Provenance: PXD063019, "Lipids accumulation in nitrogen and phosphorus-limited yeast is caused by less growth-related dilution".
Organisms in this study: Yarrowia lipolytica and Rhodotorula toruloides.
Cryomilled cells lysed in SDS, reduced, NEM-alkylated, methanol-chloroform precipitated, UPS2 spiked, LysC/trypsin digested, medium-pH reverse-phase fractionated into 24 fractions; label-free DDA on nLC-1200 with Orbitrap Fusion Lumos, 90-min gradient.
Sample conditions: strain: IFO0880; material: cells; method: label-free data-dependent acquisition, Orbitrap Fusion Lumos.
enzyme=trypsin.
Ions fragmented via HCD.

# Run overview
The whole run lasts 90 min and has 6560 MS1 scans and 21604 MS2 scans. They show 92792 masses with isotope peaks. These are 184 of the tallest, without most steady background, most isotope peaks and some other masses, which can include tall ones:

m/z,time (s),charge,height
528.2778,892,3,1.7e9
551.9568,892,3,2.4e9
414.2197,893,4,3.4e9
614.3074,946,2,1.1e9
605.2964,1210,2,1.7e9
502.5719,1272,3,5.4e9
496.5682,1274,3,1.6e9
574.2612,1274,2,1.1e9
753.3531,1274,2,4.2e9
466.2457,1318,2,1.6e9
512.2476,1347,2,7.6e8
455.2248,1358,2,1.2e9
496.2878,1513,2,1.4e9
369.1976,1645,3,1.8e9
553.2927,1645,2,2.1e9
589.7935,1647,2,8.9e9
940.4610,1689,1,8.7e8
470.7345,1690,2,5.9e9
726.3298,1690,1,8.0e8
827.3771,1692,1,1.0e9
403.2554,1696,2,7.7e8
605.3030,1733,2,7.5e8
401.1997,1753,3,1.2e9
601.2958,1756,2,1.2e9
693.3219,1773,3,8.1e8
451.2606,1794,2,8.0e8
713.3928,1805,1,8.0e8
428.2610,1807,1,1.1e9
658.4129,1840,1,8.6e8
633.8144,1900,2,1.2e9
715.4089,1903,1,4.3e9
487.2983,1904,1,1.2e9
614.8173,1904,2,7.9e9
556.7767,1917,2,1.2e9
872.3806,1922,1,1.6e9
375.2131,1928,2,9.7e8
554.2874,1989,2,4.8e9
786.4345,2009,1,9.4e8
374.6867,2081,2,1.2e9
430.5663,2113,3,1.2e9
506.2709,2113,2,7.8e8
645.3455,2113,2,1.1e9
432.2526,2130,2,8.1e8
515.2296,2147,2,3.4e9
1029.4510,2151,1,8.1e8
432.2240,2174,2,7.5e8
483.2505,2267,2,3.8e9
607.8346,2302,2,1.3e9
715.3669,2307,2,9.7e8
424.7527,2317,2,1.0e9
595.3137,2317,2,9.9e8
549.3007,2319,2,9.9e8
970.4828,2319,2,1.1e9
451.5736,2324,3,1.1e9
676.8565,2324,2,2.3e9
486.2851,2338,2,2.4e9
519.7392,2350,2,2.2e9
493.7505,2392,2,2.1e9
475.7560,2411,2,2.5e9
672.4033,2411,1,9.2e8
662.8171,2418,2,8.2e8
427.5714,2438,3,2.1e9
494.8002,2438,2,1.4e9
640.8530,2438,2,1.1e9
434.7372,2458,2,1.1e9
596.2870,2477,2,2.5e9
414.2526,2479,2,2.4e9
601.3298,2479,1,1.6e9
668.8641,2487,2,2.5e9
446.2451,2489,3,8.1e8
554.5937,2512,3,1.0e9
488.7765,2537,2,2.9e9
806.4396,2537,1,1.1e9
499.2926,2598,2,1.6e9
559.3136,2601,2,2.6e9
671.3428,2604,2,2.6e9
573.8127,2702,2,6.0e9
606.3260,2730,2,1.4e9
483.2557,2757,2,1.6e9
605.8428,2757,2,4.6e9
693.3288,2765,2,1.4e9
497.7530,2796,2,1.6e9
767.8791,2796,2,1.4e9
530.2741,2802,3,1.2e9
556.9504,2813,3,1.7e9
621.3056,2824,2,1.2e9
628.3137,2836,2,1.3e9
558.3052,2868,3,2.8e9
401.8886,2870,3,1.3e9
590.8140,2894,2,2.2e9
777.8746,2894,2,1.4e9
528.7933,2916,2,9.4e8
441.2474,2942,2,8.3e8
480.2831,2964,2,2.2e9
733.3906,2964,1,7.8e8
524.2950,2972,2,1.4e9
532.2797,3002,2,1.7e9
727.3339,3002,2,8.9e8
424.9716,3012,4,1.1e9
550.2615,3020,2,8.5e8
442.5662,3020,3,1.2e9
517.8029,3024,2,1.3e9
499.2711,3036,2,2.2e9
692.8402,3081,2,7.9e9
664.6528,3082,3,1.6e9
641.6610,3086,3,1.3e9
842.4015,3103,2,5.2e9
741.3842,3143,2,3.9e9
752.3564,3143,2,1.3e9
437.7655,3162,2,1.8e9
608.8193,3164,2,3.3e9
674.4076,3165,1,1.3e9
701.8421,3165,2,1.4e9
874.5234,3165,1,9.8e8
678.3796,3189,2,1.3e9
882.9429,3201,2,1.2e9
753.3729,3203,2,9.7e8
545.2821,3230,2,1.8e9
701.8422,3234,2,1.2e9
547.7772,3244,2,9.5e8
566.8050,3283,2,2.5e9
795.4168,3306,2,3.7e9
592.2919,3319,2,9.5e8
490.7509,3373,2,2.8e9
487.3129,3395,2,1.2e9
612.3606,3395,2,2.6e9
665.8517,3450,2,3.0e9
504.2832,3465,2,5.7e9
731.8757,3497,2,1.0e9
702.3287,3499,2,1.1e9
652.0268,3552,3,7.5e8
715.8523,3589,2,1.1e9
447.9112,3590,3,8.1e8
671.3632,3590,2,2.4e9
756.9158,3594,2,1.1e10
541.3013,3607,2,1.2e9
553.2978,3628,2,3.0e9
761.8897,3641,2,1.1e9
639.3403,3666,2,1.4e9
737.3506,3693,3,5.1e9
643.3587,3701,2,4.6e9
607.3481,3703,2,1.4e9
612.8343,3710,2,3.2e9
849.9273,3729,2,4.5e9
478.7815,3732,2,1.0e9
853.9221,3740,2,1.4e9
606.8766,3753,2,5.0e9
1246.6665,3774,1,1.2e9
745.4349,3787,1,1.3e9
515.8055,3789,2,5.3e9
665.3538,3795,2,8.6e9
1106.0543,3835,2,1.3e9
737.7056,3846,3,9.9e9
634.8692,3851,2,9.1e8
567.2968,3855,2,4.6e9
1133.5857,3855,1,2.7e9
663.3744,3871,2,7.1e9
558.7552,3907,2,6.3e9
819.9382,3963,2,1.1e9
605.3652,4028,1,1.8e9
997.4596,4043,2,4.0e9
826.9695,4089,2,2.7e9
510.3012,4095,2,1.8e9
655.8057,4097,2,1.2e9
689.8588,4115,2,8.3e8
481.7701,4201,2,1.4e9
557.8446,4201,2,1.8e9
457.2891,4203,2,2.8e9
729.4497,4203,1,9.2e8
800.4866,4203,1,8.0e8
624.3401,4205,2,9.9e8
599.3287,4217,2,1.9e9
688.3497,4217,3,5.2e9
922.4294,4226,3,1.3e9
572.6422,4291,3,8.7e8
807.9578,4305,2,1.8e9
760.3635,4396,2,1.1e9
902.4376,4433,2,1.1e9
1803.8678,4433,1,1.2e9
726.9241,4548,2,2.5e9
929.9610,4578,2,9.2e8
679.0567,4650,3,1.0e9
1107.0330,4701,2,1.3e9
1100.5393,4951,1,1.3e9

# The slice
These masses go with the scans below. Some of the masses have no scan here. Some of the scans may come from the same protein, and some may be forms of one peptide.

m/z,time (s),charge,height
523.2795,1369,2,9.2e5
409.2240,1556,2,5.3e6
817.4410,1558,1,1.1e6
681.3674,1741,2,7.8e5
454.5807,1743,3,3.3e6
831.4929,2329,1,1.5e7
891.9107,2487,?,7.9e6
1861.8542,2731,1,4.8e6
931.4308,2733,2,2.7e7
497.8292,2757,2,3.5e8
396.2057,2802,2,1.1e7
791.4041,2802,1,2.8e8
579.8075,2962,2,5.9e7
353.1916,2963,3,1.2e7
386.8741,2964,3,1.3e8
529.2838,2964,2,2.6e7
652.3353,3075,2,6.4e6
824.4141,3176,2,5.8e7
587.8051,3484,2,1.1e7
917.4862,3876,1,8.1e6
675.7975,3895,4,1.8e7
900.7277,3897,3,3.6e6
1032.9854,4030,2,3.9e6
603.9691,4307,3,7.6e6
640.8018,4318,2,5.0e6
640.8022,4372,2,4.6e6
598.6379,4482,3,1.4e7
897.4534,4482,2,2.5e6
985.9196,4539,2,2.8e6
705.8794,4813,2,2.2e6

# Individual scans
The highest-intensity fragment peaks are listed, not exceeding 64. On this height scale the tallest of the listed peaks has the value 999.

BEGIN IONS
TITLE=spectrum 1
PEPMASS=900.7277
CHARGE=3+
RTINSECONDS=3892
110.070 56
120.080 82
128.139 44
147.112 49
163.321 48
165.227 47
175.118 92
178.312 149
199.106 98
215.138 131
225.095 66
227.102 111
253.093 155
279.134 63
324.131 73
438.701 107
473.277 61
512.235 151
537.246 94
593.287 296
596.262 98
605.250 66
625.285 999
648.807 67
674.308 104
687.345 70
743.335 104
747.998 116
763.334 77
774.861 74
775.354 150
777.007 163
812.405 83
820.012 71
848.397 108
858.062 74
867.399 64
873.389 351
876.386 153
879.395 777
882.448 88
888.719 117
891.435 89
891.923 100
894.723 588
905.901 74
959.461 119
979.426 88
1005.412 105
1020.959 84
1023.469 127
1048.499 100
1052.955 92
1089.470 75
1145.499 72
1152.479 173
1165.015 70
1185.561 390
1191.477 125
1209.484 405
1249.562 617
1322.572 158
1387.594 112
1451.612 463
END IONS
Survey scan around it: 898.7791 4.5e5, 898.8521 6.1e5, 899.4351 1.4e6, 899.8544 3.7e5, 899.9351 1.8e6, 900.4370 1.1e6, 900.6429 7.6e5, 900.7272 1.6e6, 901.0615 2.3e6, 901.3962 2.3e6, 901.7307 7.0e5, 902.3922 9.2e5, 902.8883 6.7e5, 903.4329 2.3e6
Proposed peptide: EIESHFM(+15.99)DFGLEPEFTTHNTM(+15.99)R (near certain)
Protein: Elongation factor 3 (FGENESH: predicted gene_12.28, A0A0K3CMT4)
Fragment annotation: {"110.070": "imm(H)", "120.080": "imm(F)", "175.118": "y1", "199.106": "int. EP-CO", "215.138": "a2", "227.102": "int. EP", "438.701": "y7++", "512.235": "y8++", "537.246": "y4", "593.287": "y10-CH4SO++", "596.262": "b5", "605.250": "b10++", "625.285": "y10++", "674.308": "y5", "743.335": "b6", "774.861": "y13++", "775.354": "y6", "777.007": "y19+++", "812.405": "y7-CH4SO", "848.397": "y14++", "876.386": "y7", "879.395": "parent-CH4SO+++", "894.723": "parent-H2O+++", "905.901": "y15++", "979.426": "y16++", "1005.412": "b8", "1020.959": "y17-CH4SO++", "1023.469": "y8", "1052.955": "y17++", "1152.479": "b9", "1165.015": "y19++", "1185.561": "y10-CH4SO", "1191.477": "b10-H2O", "1209.484": "b10", "1249.562": "y10", "1322.572": "b11", "1451.612": "b12"}

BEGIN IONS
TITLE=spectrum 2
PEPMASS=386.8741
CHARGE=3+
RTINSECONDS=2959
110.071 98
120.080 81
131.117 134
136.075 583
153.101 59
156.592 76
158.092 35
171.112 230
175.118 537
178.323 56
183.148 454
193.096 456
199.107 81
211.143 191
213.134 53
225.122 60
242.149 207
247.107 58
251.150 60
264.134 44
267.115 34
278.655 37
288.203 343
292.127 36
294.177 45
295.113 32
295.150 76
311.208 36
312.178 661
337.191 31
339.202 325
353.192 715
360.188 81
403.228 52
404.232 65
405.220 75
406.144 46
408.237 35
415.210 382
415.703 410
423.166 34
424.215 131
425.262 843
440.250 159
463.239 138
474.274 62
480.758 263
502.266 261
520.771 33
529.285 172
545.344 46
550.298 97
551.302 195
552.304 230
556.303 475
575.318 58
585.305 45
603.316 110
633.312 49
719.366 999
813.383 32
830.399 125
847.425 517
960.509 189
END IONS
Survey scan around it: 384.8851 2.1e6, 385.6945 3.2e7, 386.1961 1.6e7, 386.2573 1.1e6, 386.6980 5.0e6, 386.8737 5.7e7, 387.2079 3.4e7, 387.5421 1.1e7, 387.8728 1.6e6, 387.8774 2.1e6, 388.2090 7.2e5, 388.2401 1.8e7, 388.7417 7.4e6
Proposed peptide: TPLQYMLHR (near certain)
Protein: Elongation factor 3 (FGENESH: predicted gene_12.28, A0A0K3CMT4)
Fragment annotation: {"110.071": "imm(H)", "136.075": "imm(Y)", "156.592": "y2++", "158.092": "y1-NH3", "171.112": "a2", "175.118": "y1", "183.148": "int. PL-CO", "199.107": "b2", "211.143": "int. PL", "213.134": "y3++", "242.149": "int. LQ", "251.150": "int. LH", "264.134": "int. QY-CO", "267.115": "int. YM-CO", "278.655": "y4++", "292.127": "int. QY", "295.113": "int. YM", "295.150": "y2-NH3", "312.178": "y2", "339.202": "int. PLQ", "353.192": "y8+++", "360.188": "y5++", "408.237": "y3-NH3", "415.703": "y6-NH3++", "423.166": "int. QYM", "424.215": "y6++", "425.262": "y3", "440.250": "b4", "480.758": "y7++", "502.266": "int. PLQY", "520.771": "y8-NH3++", "529.285": "y8++", "556.303": "y4", "575.318": "a5", "585.305": "b5-H2O", "603.316": "b5", "719.366": "y5", "960.509": "y7"}

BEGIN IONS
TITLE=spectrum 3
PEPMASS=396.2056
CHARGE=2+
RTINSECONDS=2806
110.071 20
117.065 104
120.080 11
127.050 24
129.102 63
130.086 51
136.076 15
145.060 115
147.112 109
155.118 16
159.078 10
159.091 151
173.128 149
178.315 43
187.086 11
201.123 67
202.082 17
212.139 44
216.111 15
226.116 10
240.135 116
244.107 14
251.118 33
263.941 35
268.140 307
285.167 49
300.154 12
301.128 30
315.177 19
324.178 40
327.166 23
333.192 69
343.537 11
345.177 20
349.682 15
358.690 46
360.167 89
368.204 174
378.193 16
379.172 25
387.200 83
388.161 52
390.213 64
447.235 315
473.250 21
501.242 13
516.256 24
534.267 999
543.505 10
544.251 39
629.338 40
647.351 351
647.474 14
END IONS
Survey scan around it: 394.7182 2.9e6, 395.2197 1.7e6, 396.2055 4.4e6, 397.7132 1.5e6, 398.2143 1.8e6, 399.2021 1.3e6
Proposed peptide: GSLSGGWK (near certain)
Protein: Elongation factor 3 (FGENESH: predicted gene_12.28, A0A0K3CMT4)
Fragment annotation: {"117.065": "a2", "127.050": "b2-H2O", "129.102": "y1-H2O", "130.086": "y1-NH3", "145.060": "b2", "147.112": "y1", "159.091": "imm(W)", "173.128": "int. SL-CO", "201.123": "int. SL", "202.082": "int. SGG", "216.111": "int. GW-CO", "240.135": "b3-H2O", "244.107": "int. GW", "301.128": "int. GGW", "315.177": "y6-H2O++", "324.178": "y6++", "327.166": "b4-H2O", "333.192": "y2", "345.177": "b4", "358.690": "y7-H2O++", "387.200": "parent-H2O++", "388.161": "int. SGGW", "390.213": "y3", "447.235": "y4", "516.256": "y5-H2O", "534.267": "y5", "629.338": "y6-H2O", "647.351": "y6"}

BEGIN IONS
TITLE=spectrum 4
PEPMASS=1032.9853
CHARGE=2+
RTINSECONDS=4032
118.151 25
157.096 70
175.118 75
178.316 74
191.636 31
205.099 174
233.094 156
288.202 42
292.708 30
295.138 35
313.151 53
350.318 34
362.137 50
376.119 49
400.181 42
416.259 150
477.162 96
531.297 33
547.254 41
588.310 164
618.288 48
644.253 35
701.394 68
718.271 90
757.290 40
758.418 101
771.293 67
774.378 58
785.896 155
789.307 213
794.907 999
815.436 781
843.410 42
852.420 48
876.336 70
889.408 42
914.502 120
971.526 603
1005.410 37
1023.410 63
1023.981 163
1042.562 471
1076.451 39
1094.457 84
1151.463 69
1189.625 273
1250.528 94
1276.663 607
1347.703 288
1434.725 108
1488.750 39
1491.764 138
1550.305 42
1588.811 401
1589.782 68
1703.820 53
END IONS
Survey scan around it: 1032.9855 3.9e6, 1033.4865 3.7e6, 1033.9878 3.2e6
Proposed peptide: TMEDPGSASFAGVGGLGDQIR (near certain)
Protein: ATP-dependent 26S proteasome regulatory subunit (FGENESH: predicted gene_7.338, A0A0K3CHI5)
Fragment annotation: {"157.096": "int. GV", "175.118": "y1", "205.099": "a2", "233.094": "b2", "288.202": "y2", "313.151": "int. PGSA", "362.137": "b3", "376.119": "int. MED", "400.181": "int. PGSAS", "416.259": "y3", "477.162": "b4", "531.297": "y4", "547.254": "int. PGSASF", "588.310": "y5", "701.394": "y6", "718.271": "b7", "758.418": "y7", "771.293": "b8-H2O", "785.896": "y17-H2O++", "789.307": "b8", "794.907": "y17++", "815.436": "y8", "843.410": "y18-H2O++", "852.420": "y18++", "876.336": "b9", "914.502": "y9", "971.526": "y10", "1005.410": "b10-H2O", "1023.410": "b10", "1023.981": "parent-H2O++", "1042.562": "y11", "1076.451": "b11-H2O", "1094.457": "b11", "1151.463": "b12", "1189.625": "y12", "1250.528": "b13", "1276.663": "y13", "1347.703": "y14", "1434.725": "y15", "1491.764": "y16", "1588.811": "y17", "1703.820": "y18"}

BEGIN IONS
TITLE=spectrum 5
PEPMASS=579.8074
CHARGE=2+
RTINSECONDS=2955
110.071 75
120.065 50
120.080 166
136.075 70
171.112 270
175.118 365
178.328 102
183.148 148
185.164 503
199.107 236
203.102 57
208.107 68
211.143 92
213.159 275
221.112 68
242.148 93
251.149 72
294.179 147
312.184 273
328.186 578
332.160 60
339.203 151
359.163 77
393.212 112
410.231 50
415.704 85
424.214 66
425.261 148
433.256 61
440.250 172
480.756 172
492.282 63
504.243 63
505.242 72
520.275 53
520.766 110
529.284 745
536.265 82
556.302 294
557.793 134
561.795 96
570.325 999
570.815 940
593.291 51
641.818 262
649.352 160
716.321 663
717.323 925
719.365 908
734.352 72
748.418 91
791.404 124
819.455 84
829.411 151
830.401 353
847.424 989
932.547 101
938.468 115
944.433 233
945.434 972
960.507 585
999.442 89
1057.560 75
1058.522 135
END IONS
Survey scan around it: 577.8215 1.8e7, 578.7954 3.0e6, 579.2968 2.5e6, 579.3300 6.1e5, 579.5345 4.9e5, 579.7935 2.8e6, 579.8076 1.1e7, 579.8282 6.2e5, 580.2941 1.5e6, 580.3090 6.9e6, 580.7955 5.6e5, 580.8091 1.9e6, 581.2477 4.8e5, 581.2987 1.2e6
Same neutral mass as scan 2, in a different charge state and at about the same time. Recurring here: that scan's y1, y3, y4, y5, y6++, y7, y7++ and y8++.
Proposed peptide: TPLQYMLHR (near certain)
Protein: Elongation factor 3 (FGENESH: predicted gene_12.28, A0A0K3CMT4)
Fragment annotation: {"110.071": "imm(H)", "136.075": "imm(Y)", "171.112": "a2", "175.118": "y1", "183.148": "int. PL-CO", "199.107": "b2", "211.143": "int. PL", "242.148": "int. LQ", "251.149": "int. LH", "294.179": "b3-H2O", "339.203": "int. PLQ", "415.704": "y6-NH3++", "424.214": "y6++", "425.261": "y3", "440.250": "b4", "480.756": "y7++", "520.766": "y8-NH3++", "529.284": "y8++", "556.302": "y4", "717.323": "b6-NH3", "719.365": "y5", "734.352": "b6", "830.401": "b7-NH3", "960.507": "y7", "1057.560": "y8"}
Likely interfering peptide: VLDLPDEAER (2+, m/z 578.80): b2 213.159, b3 328.186, y4 504.243, y6 716.321, y8 944.433

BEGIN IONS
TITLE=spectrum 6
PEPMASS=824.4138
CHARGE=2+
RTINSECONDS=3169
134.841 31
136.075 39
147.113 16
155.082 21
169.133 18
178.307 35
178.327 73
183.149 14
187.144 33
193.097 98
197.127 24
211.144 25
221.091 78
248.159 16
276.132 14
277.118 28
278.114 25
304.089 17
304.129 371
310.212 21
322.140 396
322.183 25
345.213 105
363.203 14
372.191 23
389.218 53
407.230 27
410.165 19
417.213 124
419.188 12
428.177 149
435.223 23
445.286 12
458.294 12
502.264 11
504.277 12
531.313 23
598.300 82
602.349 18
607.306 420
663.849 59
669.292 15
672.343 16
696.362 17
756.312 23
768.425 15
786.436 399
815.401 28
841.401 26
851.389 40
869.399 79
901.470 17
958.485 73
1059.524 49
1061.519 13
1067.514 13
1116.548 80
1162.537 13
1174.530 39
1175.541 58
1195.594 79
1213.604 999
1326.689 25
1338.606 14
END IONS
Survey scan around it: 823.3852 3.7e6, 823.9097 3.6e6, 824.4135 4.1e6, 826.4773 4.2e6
Proposed peptide: GYTLPGTGDPSGSLPTK (near certain)
Protein: BY PROTMAP: gi|472584261|gb|EMS21867.1| 2-hydroxyacid dehydrogenase [Rhodosporidium toruloides NP11] gi|647394413|emb|CDR35642.1| RHTO0S01e03906g1_1 [Rhodosporidium toruloides] (FGENESH: predicted gene_10.185, A0A0K3CLB6)
Fragment annotation: {"136.075": "imm(Y)", "147.113": "y1", "155.082": "int. PG", "183.149": "int. LP-CO", "193.097": "a2", "211.144": "int. LP", "221.091": "b2", "248.159": "y2", "304.129": "b3-H2O", "322.140": "b3", "345.213": "y3", "407.230": "a4", "417.213": "b4-H2O", "428.177": "int. PGTGD", "435.223": "b4", "458.294": "y4", "598.300": "y13-H2O++", "602.349": "y6", "607.306": "y13++", "663.849": "y14++", "768.425": "y8-H2O", "786.436": "y8", "815.401": "parent-H2O++", "901.470": "y9", "958.485": "y10", "1059.524": "y11", "1116.548": "y12", "1195.594": "y13-H2O", "1213.604": "y13", "1326.689": "y14"}

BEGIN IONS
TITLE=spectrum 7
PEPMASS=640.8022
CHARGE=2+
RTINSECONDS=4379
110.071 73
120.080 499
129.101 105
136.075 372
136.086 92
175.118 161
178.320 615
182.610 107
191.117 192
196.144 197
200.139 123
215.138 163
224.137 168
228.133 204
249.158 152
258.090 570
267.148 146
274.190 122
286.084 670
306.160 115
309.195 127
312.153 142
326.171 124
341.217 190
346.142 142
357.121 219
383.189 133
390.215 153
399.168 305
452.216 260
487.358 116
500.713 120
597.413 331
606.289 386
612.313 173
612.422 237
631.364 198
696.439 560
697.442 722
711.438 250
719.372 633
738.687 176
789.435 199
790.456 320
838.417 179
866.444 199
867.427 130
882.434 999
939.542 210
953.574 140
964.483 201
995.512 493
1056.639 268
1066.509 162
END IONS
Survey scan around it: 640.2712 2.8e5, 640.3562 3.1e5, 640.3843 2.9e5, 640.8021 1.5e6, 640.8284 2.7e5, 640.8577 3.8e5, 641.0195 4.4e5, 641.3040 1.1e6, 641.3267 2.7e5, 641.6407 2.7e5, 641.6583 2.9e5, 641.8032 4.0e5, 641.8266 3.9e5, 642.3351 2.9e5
Proposed peptide: GC(+125.05)LYLSEWGK (near certain)
Protein: Inositol-1-monophosphatase (AAT19DRAFT_13708, A0A2T0ACD3)
Fragment annotation: {"129.101": "y1-H2O", "136.075": "imm(Y)", "258.090": "a2", "286.084": "b2", "390.215": "y3", "399.168": "b3", "606.289": "y5", "719.372": "y6", "882.434": "y7", "995.512": "y8"}

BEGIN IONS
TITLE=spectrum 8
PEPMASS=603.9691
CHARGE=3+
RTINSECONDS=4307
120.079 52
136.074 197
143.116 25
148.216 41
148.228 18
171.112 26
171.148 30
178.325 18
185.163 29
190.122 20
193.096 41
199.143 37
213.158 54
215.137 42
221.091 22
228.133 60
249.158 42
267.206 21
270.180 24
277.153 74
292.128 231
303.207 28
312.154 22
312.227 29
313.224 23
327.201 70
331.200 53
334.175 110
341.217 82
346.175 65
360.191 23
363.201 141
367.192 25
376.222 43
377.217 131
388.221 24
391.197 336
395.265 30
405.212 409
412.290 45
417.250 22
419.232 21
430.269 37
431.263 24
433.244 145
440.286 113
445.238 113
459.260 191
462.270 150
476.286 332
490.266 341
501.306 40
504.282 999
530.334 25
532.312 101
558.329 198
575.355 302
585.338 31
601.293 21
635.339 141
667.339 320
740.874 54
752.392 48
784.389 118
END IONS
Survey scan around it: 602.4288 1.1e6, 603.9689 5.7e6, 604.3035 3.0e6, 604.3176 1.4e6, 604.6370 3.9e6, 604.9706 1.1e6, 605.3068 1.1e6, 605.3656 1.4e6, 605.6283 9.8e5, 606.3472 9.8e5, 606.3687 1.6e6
Proposed peptide: ELSFPLQFDTRPGM(+15.99)R (very likely)
Protein: Proteophosphoglycan ppg4 (FGENESH: predicted gene_13.113, A0A0K3CP05)
Fragment annotation: {"120.079": "imm(F)", "215.137": "a2", "312.154": "b3-H2O", "367.192": "y6++", "635.339": "y11-CH4SO++", "667.339": "y11++", "740.874": "y12++", "752.392": "y13-CH4SO++", "784.389": "y13++"}

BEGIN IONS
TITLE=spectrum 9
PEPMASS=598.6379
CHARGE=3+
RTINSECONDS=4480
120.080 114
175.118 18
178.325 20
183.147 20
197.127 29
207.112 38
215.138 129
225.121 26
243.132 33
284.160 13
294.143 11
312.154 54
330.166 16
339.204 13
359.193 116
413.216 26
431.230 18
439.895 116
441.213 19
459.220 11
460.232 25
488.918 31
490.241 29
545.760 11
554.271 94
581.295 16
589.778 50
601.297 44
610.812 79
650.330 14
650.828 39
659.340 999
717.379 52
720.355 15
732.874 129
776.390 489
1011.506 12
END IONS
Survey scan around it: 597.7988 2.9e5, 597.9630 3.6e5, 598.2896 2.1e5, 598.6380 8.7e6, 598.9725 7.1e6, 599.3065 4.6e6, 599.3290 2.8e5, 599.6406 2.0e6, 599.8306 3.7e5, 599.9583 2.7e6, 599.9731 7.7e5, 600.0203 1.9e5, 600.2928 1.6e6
Compared with scan 8, this peptide measures about 15.99 Da lighter. Moved by the same mass, divided by the ion's charge: scan 8's y6++ to 359.193, y11++ to 659.340, y12++ to 732.874, y13++ to 776.390.
Proposed peptide: ELSFPLQFDTRPGMR (near certain)
Protein: Proteophosphoglycan ppg4 (FGENESH: predicted gene_13.113, A0A0K3CP05)
Fragment annotation: {"120.080": "imm(F)", "175.118": "y1", "215.138": "a2", "225.121": "b2-H2O", "243.132": "b2", "312.154": "b3-H2O", "330.166": "b3", "339.204": "int. PLQ", "359.193": "y6++", "459.220": "b4-H2O", "460.232": "y4", "488.918": "y12+++", "490.241": "y8++", "545.760": "y9-NH3++", "554.271": "y9++", "601.297": "int. PLQFD", "610.812": "y10++", "650.330": "y11-H2O++", "650.828": "y11-NH3++", "659.340": "y11++", "717.379": "y6", "732.874": "y12++", "776.390": "y13++"}

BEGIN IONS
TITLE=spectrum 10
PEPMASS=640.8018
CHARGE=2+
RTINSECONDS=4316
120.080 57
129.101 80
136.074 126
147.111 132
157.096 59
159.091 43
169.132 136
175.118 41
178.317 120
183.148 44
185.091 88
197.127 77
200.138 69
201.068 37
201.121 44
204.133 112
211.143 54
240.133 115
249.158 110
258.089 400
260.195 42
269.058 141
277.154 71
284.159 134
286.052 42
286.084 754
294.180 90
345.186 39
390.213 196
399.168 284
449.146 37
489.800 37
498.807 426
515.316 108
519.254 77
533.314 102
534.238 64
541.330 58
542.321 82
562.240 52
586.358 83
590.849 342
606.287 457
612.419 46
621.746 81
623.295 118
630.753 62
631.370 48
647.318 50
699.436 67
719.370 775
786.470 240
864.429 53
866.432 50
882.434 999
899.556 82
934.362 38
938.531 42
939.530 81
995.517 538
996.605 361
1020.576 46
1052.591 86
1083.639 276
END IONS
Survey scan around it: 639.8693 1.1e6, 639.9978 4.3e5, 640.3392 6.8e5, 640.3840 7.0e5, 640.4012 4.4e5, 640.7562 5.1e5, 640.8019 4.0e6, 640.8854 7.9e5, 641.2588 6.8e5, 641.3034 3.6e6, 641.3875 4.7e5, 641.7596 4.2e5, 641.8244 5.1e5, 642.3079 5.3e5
The same precursor as scan 7. The peaks in common include scan 7's b2, b3, y3, y5, y6, y7 and y8.
Proposed peptide: GC(+125.05)LYLSEWGK (near certain)
Protein: Inositol-1-monophosphatase (AAT19DRAFT_13708, A0A2T0ACD3)
Fragment annotation: {"129.101": "y1-H2O", "136.074": "imm(Y)", "147.111": "y1", "159.091": "imm(W)", "201.121": "int. LS", "204.133": "y2", "249.158": "int. LY-CO", "258.089": "a2", "277.154": "int. LY", "286.084": "b2", "390.213": "y3", "399.168": "b3", "519.254": "y4", "606.287": "y5", "719.370": "y6", "864.429": "y7-H2O", "882.434": "y7", "995.517": "y8"}

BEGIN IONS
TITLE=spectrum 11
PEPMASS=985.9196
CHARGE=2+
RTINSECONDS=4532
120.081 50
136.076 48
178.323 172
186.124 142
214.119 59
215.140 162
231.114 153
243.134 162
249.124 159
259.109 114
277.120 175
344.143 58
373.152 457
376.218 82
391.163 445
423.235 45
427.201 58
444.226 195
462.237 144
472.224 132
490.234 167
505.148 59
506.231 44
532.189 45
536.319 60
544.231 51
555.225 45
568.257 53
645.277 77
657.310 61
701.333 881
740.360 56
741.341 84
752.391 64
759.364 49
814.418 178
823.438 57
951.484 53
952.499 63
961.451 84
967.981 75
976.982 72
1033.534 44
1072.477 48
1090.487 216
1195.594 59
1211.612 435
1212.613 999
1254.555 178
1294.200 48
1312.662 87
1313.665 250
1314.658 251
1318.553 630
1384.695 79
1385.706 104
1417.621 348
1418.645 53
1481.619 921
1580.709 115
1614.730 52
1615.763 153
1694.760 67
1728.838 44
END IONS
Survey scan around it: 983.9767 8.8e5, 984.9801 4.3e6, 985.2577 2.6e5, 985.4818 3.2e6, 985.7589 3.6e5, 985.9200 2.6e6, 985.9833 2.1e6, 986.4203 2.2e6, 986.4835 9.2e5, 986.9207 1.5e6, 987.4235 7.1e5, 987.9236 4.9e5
Proposed peptide: EFNVYC(+125.05)EM(+15.99)LPC(+125.05)TQK (near certain)
Protein: GMP synthase [glutamine-hydrolyzing] (AAT19DRAFT_15756, A0A2T0A4T3)
Fragment annotation: {"120.081": "imm(F)", "136.076": "imm(Y)", "186.124": "int. NV-CO", "214.119": "int. NV", "249.124": "a2", "259.109": "b2-H2O", "277.120": "b2", "373.152": "b3-H2O", "376.218": "y3", "391.163": "b3", "462.237": "a4", "472.224": "b4-H2O", "490.234": "b4", "505.148": "int. C(+125.05)EM(+15.99)", "555.225": "int. PC(+125.05)TQ", "701.333": "y5", "814.418": "y6", "961.451": "y7", "1072.477": "y8-H2O", "1090.487": "y8", "1254.555": "y9-CH4SO", "1318.553": "y9", "1417.621": "y10-CH4SO", "1481.619": "y10"}
Likely interfering peptide: EIIDDATPYQASELFTR (2+, m/z 984.98): b2 243.134, y3 423.235, y4 536.319, b6 657.310, y7 823.438, y10 1211.612, y11 1312.662

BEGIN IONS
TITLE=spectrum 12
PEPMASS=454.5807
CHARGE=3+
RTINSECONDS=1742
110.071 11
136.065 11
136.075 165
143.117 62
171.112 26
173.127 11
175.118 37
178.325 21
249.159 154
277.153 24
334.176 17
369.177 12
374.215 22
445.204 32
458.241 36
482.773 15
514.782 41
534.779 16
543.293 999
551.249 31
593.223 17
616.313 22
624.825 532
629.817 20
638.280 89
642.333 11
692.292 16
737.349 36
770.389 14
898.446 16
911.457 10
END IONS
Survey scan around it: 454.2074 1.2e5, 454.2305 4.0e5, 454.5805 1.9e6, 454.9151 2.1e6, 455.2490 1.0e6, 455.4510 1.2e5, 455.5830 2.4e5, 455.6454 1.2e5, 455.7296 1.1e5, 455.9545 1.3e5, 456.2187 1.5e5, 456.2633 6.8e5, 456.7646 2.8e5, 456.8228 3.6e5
Proposed peptide: LYGLQQREAGAR (near certain)
Protein: Peroxisomal biogenesis factor 11 (AAT19DRAFT_14061, A0A2T0AAL5)
Fragment annotation: {"136.075": "imm(Y)", "143.117": "int. GL-CO", "171.112": "int. GL", "175.118": "y1", "249.159": "a2", "277.153": "b2", "334.176": "b3", "374.215": "y4", "458.241": "y8++", "514.782": "y9++", "534.779": "y10-NH3++", "543.293": "y10++", "616.313": "y11-NH3++", "624.825": "y11++", "642.333": "y6-NH3", "770.389": "y7-NH3", "898.446": "y8-NH3"}

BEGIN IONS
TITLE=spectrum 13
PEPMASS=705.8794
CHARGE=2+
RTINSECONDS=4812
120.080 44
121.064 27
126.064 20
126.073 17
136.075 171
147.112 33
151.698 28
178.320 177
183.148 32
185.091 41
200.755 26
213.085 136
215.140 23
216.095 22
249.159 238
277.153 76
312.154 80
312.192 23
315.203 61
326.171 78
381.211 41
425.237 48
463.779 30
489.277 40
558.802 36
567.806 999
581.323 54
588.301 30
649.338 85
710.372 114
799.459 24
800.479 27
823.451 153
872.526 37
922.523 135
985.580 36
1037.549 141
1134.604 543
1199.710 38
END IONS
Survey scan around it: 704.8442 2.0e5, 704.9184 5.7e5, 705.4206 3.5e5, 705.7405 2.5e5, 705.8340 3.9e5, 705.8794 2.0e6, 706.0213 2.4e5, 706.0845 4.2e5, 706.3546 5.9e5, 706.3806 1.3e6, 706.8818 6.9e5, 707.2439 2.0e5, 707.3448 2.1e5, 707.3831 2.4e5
Proposed peptide: LYPDVIESISFK (near certain)
Protein: GMP synthase [glutamine-hydrolyzing] (AAT19DRAFT_15756, A0A2T0A4T3)
Fragment annotation: {"120.080": "imm(F)", "136.075": "imm(Y)", "147.112": "y1", "185.091": "int. PD-CO", "213.085": "int. PD", "249.159": "a2", "277.153": "b2", "312.154": "int. PDV", "381.211": "y3", "425.237": "int. PDVI", "558.802": "y10-H2O++", "567.806": "y10++", "581.323": "y5", "588.301": "b5", "649.338": "y11++", "710.372": "y6", "823.451": "y7", "922.523": "y8", "1037.549": "y9", "1134.604": "y10"}

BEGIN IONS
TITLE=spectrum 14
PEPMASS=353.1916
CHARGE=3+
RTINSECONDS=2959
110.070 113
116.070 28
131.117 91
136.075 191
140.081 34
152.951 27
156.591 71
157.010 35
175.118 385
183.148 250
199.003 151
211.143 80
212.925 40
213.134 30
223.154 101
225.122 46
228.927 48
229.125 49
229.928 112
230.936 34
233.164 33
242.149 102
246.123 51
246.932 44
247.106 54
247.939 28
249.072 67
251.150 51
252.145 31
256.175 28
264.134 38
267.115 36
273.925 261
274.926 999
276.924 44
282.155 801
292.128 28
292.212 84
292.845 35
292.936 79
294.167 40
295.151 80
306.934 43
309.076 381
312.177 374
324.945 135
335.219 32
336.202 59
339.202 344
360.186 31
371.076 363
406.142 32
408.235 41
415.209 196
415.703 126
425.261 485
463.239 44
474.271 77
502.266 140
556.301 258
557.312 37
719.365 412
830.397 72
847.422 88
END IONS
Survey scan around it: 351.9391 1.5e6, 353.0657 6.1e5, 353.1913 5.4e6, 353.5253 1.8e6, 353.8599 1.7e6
Compared with scan 5, the neutral mass is about 101.05 Da lighter. The two peak together, so the shorter may have broken off the longer in the ion source. The peaks in common include that scan's y1, y3, y4 and y5. Moved by the same mass: that scan's b4 to 339.202 (b3 here).
Proposed peptide: PLQYMLHR (near certain)
Protein: Elongation factor 3 (FGENESH: predicted gene_12.28, A0A0K3CMT4)
Fragment annotation: {"110.070": "imm(H)", "136.075": "imm(Y)", "156.591": "y2++", "175.118": "y1", "183.148": "a2", "211.143": "b2", "213.134": "y3++", "223.154": "int. LH-CO", "242.149": "int. LQ", "251.150": "int. LH", "264.134": "int. QY-CO", "292.128": "int. QY", "294.167": "y2-H2O", "295.151": "y2-NH3", "312.177": "y2", "339.202": "b3", "360.186": "y5++", "408.235": "y3-NH3", "415.703": "y6-NH3++", "425.261": "y3", "474.271": "a4", "502.266": "b4", "556.301": "y4", "719.365": "y5", "830.397": "y6-NH3", "847.422": "y6"}

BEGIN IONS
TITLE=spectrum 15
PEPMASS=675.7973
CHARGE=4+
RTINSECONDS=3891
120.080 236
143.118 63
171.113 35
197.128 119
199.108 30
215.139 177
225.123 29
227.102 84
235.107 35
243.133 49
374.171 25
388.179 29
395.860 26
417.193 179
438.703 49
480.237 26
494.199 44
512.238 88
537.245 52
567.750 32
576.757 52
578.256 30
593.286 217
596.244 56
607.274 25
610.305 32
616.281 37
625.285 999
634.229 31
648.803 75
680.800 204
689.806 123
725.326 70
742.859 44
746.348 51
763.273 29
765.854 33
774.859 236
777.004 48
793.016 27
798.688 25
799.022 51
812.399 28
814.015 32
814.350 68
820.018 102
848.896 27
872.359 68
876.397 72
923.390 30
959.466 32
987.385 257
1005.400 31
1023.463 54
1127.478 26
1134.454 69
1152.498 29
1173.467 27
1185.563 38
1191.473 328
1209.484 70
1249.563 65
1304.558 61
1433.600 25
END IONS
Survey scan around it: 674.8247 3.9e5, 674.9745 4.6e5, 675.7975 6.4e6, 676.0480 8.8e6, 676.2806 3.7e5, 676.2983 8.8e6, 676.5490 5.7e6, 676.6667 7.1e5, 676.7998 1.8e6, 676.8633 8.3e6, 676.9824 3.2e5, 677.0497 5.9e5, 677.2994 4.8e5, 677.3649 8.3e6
Same neutral mass as scan 1, in a different charge state and at about the same time. The peaks in common include that scan's y7, y7++, y8, y8++, y10, y10++, y13++ and y19+++.
Proposed peptide: EIESHFM(+15.99)DFGLEPEFTTHNTM(+15.99)R (near certain)
Protein: Elongation factor 3 (FGENESH: predicted gene_12.28, A0A0K3CMT4)
Fragment annotation: {"120.080": "imm(F)", "143.118": "int. GL-CO", "171.113": "int. GL", "199.108": "int. EP-CO", "215.139": "a2", "225.123": "b2-H2O", "227.102": "int. EP", "243.133": "b2", "374.171": "int. PEF", "388.179": "y6++", "417.193": "y10+++", "438.703": "y7++", "480.237": "y8-CH4SO++", "494.199": "b8-H2O++", "512.238": "y8++", "537.245": "y4", "567.750": "y9-H2O++", "576.757": "y9++", "578.256": "b5-H2O", "593.286": "y10-CH4SO++", "596.244": "b10-H2O++", "610.305": "y5-CH4SO", "616.281": "y10-H2O++", "625.285": "y10++", "680.800": "y11-H2O++", "689.806": "y11++", "725.326": "b6-H2O", "742.859": "y13-CH4SO++", "746.348": "y12++", "765.854": "y13-H2O++", "774.859": "y13++", "777.004": "y19+++", "812.399": "y7-CH4SO", "820.018": "y20+++", "872.359": "b7-H2O", "876.397": "y7", "959.466": "y8-CH4SO", "987.385": "b8-H2O", "1005.400": "b8", "1023.463": "y8", "1134.454": "b9-H2O", "1185.563": "y10-CH4SO", "1191.473": "b10-H2O", "1209.484": "b10", "1249.563": "y10", "1304.558": "b11-H2O", "1433.600": "b12-H2O"}

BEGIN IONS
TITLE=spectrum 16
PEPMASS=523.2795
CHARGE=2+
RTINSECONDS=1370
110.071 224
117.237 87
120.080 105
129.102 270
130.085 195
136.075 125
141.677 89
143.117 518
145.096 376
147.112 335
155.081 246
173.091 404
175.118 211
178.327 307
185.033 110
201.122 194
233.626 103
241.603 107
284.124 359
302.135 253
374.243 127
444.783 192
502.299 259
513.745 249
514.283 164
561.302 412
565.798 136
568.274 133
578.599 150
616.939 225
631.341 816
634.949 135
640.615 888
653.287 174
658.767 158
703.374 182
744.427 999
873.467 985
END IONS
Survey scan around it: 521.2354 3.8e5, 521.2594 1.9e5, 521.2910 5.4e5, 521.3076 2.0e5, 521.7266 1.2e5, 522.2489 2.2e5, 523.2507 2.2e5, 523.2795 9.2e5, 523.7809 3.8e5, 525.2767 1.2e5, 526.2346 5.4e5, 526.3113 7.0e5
Proposed peptide: ATEIEQQVK (near certain)
Protein: GMP synthase [glutamine-hydrolyzing] (AAT19DRAFT_15756, A0A2T0A4T3)
Fragment annotation: {"129.102": "y1-H2O", "130.085": "y1-NH3", "145.096": "a2", "147.112": "y1", "155.081": "b2-H2O", "173.091": "b2", "284.124": "b3-H2O", "302.135": "b3", "374.243": "y3", "502.299": "y4", "631.341": "y5", "744.427": "y6", "873.467": "y7"}

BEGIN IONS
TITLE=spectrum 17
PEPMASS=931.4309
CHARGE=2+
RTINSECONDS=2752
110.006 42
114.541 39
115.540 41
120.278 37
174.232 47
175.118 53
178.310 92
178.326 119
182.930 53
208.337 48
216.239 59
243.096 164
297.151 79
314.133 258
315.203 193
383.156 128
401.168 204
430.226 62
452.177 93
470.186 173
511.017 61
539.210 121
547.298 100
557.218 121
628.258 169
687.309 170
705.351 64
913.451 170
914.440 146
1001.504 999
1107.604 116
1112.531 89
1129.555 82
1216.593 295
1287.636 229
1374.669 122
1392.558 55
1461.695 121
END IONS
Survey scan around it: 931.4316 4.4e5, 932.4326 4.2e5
Proposed peptide: (+42.01)-AEASSSASQPAQQFDPAK (near certain)
Protein: ATP-dependent 26S proteasome regulatory subunit (FGENESH: predicted gene_7.338, A0A0K3CHI5)
Fragment annotation: {"243.096": "b2", "314.133": "b3", "315.203": "y3", "383.156": "b4-H2O", "401.168": "b4", "430.226": "y4", "470.186": "b5-H2O", "557.218": "b6-H2O", "628.258": "b7-H2O", "687.309": "int. PAQQFD", "705.351": "y6", "1001.504": "y9", "1112.531": "y10-NH3", "1129.555": "y10", "1216.593": "y11", "1287.636": "y12", "1374.669": "y13", "1461.695": "y14"}

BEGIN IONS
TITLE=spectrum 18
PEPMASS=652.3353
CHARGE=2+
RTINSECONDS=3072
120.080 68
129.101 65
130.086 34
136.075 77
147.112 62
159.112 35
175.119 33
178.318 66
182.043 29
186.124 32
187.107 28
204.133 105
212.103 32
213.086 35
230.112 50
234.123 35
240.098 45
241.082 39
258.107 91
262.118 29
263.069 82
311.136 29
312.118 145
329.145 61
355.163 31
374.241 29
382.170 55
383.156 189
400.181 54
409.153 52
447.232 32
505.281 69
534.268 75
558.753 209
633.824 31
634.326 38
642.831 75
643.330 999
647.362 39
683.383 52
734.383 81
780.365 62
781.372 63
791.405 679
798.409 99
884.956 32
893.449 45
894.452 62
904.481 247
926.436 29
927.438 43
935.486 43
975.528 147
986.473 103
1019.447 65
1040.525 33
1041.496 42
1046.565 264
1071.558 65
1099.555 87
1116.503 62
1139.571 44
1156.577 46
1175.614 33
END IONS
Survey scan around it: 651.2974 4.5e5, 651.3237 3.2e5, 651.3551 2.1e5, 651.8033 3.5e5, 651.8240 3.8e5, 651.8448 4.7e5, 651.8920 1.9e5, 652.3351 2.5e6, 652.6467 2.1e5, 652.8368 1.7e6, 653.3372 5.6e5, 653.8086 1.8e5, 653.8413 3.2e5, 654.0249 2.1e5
Relative to scan 3, the neutral mass is about 512.26 Da heavier. The peaks in common include that scan's y1, y4, y5 and y6.
Proposed peptide: QEAAIGSLSGGWK (very likely)
Protein: Elongation factor 3 (FGENESH: predicted gene_12.28, A0A0K3CMT4)
Fragment annotation: {"129.101": "y1-H2O", "130.086": "y1-NH3", "147.112": "y1", "230.112": "a2", "240.098": "b2-H2O", "241.082": "b2-NH3", "258.107": "b2", "311.136": "b3-H2O", "312.118": "b3-NH3", "329.145": "b3", "382.170": "b4-H2O", "383.156": "b4-NH3", "400.181": "b4", "447.232": "y4", "534.268": "y5", "643.330": "parent-H2O++", "647.362": "y6", "734.383": "y7", "791.405": "y8", "904.481": "y9", "975.528": "y10", "1046.565": "y11", "1175.614": "y12"}

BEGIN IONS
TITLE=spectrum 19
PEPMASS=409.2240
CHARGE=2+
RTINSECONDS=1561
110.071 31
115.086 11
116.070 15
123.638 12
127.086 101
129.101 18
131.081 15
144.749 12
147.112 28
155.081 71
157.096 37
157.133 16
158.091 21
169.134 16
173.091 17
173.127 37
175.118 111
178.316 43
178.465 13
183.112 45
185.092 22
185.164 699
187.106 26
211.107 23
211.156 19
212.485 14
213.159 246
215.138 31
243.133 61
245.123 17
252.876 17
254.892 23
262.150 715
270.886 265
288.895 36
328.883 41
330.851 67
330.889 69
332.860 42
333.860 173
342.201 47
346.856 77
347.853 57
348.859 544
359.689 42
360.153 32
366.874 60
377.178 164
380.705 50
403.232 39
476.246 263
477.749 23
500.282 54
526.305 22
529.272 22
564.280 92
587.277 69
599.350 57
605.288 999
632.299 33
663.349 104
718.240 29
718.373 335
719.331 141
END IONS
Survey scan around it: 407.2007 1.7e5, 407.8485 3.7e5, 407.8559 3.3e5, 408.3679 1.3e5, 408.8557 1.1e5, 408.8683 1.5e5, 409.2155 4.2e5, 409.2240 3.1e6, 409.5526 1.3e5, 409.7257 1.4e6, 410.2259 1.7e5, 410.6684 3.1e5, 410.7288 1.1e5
Proposed peptide: VLEVDSR (very likely)
Protein: Elongation factor 3 (FGENESH: predicted gene_12.28, A0A0K3CMT4)
Fragment annotation: {"158.091": "y1-NH3", "175.118": "y1", "185.164": "a2", "213.159": "b2", "215.138": "int. LE-CO", "243.133": "int. LE", "245.123": "y2-NH3", "262.150": "y2", "342.201": "b3", "359.689": "y6++", "360.153": "y3-NH3", "377.178": "y3", "476.246": "y4", "587.277": "y5-H2O", "605.288": "y5", "718.373": "y6"}

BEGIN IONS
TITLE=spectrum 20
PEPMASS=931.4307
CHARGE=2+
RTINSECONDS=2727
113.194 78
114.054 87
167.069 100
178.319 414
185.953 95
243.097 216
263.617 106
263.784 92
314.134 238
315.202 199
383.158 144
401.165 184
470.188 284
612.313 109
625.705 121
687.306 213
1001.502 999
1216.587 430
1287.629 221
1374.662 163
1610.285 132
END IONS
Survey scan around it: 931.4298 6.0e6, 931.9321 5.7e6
The same precursor as scan 17 and at about the same time. The peaks in common include scan 17's b2, b3, b4, y3, y9, y11, y12 and y13.
Proposed peptide: (+42.01)-AEASSSASQPAQQFDPAK (near certain)
Protein: ATP-dependent 26S proteasome regulatory subunit (FGENESH: predicted gene_7.338, A0A0K3CHI5)
Fragment annotation: {"114.054": "b1", "243.097": "b2", "314.134": "b3", "315.202": "y3", "383.158": "b4-H2O", "401.165": "b4", "470.188": "b5-H2O", "687.306": "int. PAQQFD", "1001.502": "y9", "1216.587": "y11", "1287.629": "y12", "1374.662": "y13"}

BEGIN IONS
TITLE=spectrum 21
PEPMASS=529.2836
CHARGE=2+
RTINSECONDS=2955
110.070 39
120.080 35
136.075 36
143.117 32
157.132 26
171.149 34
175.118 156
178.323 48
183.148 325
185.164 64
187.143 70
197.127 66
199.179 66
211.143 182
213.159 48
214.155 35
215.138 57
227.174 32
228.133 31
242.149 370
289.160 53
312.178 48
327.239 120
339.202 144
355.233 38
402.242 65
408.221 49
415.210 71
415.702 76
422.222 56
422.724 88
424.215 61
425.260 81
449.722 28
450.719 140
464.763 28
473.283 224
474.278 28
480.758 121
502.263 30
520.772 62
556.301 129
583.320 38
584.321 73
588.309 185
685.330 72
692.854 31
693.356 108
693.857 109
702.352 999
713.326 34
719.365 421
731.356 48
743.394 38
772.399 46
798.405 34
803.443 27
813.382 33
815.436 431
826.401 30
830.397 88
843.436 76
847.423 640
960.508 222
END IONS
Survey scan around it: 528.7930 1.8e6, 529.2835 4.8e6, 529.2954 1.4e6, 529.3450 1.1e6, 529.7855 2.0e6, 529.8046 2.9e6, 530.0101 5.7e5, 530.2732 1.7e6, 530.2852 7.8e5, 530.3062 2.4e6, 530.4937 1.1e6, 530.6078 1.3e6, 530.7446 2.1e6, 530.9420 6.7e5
The same neutral mass as scan 14, at another charge and at about the same time. Recurring here: that scan's b3, b4, y1, y2, y3, y4, y5 and y6.
Proposed peptide: PLQYMLHR (near certain)
Protein: Elongation factor 3 (FGENESH: predicted gene_12.28, A0A0K3CMT4)
Fragment annotation: {"110.070": "imm(H)", "136.075": "imm(Y)", "175.118": "y1", "183.148": "a2", "211.143": "b2", "214.155": "int. LQ-CO", "242.149": "int. LQ", "312.178": "y2", "339.202": "b3", "415.702": "y6-NH3++", "424.215": "y6++", "425.260": "y3", "480.758": "y7++", "502.263": "b4", "520.772": "parent-NH3++", "556.301": "y4", "719.365": "y5", "830.397": "y6-NH3", "847.423": "y6", "960.508": "y7"}

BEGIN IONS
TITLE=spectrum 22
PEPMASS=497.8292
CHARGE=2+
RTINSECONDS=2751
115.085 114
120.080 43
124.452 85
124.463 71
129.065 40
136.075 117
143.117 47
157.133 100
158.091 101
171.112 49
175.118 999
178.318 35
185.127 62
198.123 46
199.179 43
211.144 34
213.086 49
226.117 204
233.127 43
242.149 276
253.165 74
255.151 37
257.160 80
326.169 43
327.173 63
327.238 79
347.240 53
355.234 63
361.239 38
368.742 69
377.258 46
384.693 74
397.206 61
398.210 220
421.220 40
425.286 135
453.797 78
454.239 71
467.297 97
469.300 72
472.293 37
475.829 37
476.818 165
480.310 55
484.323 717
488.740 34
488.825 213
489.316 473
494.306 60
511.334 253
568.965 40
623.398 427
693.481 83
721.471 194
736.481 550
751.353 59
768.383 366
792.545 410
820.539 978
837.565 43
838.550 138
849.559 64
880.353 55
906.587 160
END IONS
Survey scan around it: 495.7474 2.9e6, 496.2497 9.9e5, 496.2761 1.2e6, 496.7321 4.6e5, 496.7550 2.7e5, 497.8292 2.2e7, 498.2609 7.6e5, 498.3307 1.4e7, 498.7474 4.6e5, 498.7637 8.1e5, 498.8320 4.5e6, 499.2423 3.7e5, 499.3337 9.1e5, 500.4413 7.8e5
Proposed peptide: AGLLRPLVR (likely)
Protein: Elongation factor 3 (FGENESH: predicted gene_12.28, A0A0K3CMT4), if the peptide is right
Fragment annotation: {"129.065": "b2", "143.117": "int. GL-CO", "158.091": "y1-NH3", "171.112": "int. GL", "175.118": "y1", "211.144": "int. PL", "242.149": "b3", "257.160": "y2-NH3", "327.238": "a4", "355.234": "b4", "361.239": "b7++", "368.742": "y6-NH3++", "377.258": "y6++", "425.286": "y7-NH3++", "453.797": "y8-NH3++", "467.297": "y4-NH3", "484.323": "y4", "488.825": "parent-H2O++", "489.316": "parent-NH3++", "494.306": "b5-NH3", "511.334": "b5", "623.398": "y5-NH3", "693.481": "a7", "721.471": "b7", "736.481": "y6-NH3", "792.545": "a8", "820.539": "b8", "849.559": "y7-NH3", "906.587": "y8-NH3"}

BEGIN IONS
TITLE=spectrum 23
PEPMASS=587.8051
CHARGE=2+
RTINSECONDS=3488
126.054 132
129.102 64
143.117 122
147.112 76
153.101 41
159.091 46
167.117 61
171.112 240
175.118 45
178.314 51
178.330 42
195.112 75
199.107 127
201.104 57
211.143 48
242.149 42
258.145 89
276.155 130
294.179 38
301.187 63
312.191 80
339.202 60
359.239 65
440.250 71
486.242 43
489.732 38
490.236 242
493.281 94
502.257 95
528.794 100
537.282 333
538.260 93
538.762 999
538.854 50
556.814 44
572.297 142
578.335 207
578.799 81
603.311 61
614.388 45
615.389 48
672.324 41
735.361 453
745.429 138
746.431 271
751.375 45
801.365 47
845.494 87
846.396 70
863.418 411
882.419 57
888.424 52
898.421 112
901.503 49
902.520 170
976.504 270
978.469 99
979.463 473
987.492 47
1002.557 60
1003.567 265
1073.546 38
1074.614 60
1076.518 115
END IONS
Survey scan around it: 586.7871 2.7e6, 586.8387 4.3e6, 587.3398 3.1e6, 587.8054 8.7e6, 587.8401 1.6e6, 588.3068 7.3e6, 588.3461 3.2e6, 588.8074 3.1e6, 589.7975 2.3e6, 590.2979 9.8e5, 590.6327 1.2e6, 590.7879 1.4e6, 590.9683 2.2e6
Against scan 2, the neutral mass is about 16.00 Da heavier. The peaks in common include that scan's b2, b4, b5 and y1. Moved by the same mass, divided by the ion's charge: that scan's y4 to 572.297, y5 to 735.361, y7 to 976.504, y8++ to 537.282.
Proposed peptide: TPLQYM(+15.99)LHR (near certain)
Protein: Elongation factor 3 (FGENESH: predicted gene_12.28, A0A0K3CMT4)
Fragment annotation: {"171.112": "a2", "175.118": "y1", "199.107": "b2", "294.179": "b3-H2O", "312.191": "b3", "339.202": "int. PLQ", "440.250": "b4", "537.282": "y8++", "572.297": "y4", "578.799": "parent-H2O++", "603.311": "b5", "735.361": "y5", "846.396": "b7-NH3", "863.418": "b7", "976.504": "y7", "1073.546": "y8"}
Likely interfering peptide: VATGVMTVLGPK (2+, m/z 586.84): y1 147.112, y3 301.187, y6 614.388, y7 745.429, y10 1002.557

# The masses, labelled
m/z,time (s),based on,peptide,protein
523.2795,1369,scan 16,ATEIEQQVK,GMP synthase [glutamine-hydrolyzing] (A0A2T0A4T3)
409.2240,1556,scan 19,VLEVDSR,Elongation factor 3 (A0A0K3CMT4)
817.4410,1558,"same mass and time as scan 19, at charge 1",VLEVDSR,Elongation factor 3 (A0A0K3CMT4)
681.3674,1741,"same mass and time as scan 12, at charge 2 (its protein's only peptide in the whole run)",LYGLQQREAGAR,Peroxisomal biogenesis factor 11 (A0A2T0AAL5) (rests on one peptide)
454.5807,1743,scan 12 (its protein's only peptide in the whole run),LYGLQQREAGAR,Peroxisomal biogenesis factor 11 (A0A2T0AAL5) (rests on one peptide)
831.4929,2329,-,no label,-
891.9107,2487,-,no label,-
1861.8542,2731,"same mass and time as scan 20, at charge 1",(+42.01)-AEASSSASQPAQQFDPAK,ATP-dependent 26S proteasome regulatory subunit (A0A0K3CHI5)
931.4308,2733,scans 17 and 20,(+42.01)-AEASSSASQPAQQFDPAK,ATP-dependent 26S proteasome regulatory subunit (A0A0K3CHI5)
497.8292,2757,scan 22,AGLLRPLVR (uncertain),"Elongation factor 3 (A0A0K3CMT4), if the peptide is right"
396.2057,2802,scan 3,GSLSGGWK,Elongation factor 3 (A0A0K3CMT4)
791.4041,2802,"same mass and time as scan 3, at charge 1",GSLSGGWK,Elongation factor 3 (A0A0K3CMT4)
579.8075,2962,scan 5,TPLQYMLHR,Elongation factor 3 (A0A0K3CMT4)
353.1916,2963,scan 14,PLQYMLHR,Elongation factor 3 (A0A0K3CMT4)
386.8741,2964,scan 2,TPLQYMLHR,Elongation factor 3 (A0A0K3CMT4)
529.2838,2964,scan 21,PLQYMLHR,Elongation factor 3 (A0A0K3CMT4)
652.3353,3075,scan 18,QEAAIGSLSGGWK,Elongation factor 3 (A0A0K3CMT4)
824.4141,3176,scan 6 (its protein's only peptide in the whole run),GYTLPGTGDPSGSLPTK,BY PROTMAP: gi|472584261|gb|EMS21867.1| 2-hydroxyacid dehydrogenase [Rhodosporidium toruloides NP11] gi|647394413|emb|CDR35642.1| RHTO0S01e03906g1_1 [Rhodosporidium toruloides] (A0A0K3CLB6) (rests on one peptide)
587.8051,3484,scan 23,TPLQYM(+15.99)LHR,Elongation factor 3 (A0A0K3CMT4)
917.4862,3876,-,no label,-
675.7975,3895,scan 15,EIESHFM(+15.99)DFGLEPEFTTHNTM(+15.99)R,Elongation factor 3 (A0A0K3CMT4)
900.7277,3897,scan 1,EIESHFM(+15.99)DFGLEPEFTTHNTM(+15.99)R,Elongation factor 3 (A0A0K3CMT4)
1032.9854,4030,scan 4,TMEDPGSASFAGVGGLGDQIR,ATP-dependent 26S proteasome regulatory subunit (A0A0K3CHI5)
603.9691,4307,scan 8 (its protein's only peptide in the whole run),ELSFPLQFDTRPGM(+15.99)R,Proteophosphoglycan ppg4 (A0A0K3CP05) (rests on one peptide)
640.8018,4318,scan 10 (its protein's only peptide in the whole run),GC(+125.05)LYLSEWGK,Inositol-1-monophosphatase (A0A2T0ACD3) (rests on one peptide)
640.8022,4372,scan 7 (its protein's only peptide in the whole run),GC(+125.05)LYLSEWGK,Inositol-1-monophosphatase (A0A2T0ACD3) (rests on one peptide)
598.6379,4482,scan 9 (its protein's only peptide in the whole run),ELSFPLQFDTRPGMR,Proteophosphoglycan ppg4 (A0A0K3CP05) (rests on one peptide)
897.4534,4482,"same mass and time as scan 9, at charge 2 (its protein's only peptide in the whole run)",ELSFPLQFDTRPGMR,Proteophosphoglycan ppg4 (A0A0K3CP05) (rests on one peptide)
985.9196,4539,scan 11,EFNVYC(+125.05)EM(+15.99)LPC(+125.05)TQK,GMP synthase [glutamine-hydrolyzing] (A0A2T0A4T3)
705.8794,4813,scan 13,LYPDVIESISFK,GMP synthase [glutamine-hydrolyzing] (A0A2T0A4T3)

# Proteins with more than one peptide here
- Scans 1, 2, 3, 5, 14, 15, 18, 19, 21 and 23: 6 peptides of Elongation factor 3 (FGENESH: predicted gene_12.28, A0A0K3CMT4). These scans cover residues 574-586, 791-799, 883-889 and 904-925 of its 1073 residues. Scan 22 may belong here too.
- Scans 4, 17 and 20: 2 peptides of ATP-dependent 26S proteasome regulatory subunit (FGENESH: predicted gene_7.338, A0A0K3CHI5). These scans cover residues 2-19 and 137-157 of its 403 residues.
- Scans 11, 13 and 16: 3 peptides of GMP synthase [glutamine-hydrolyzing] (AAT19DRAFT_15756, A0A2T0A4T3). These scans cover residues 47-60, 347-355 and 372-383 of its 559 residues.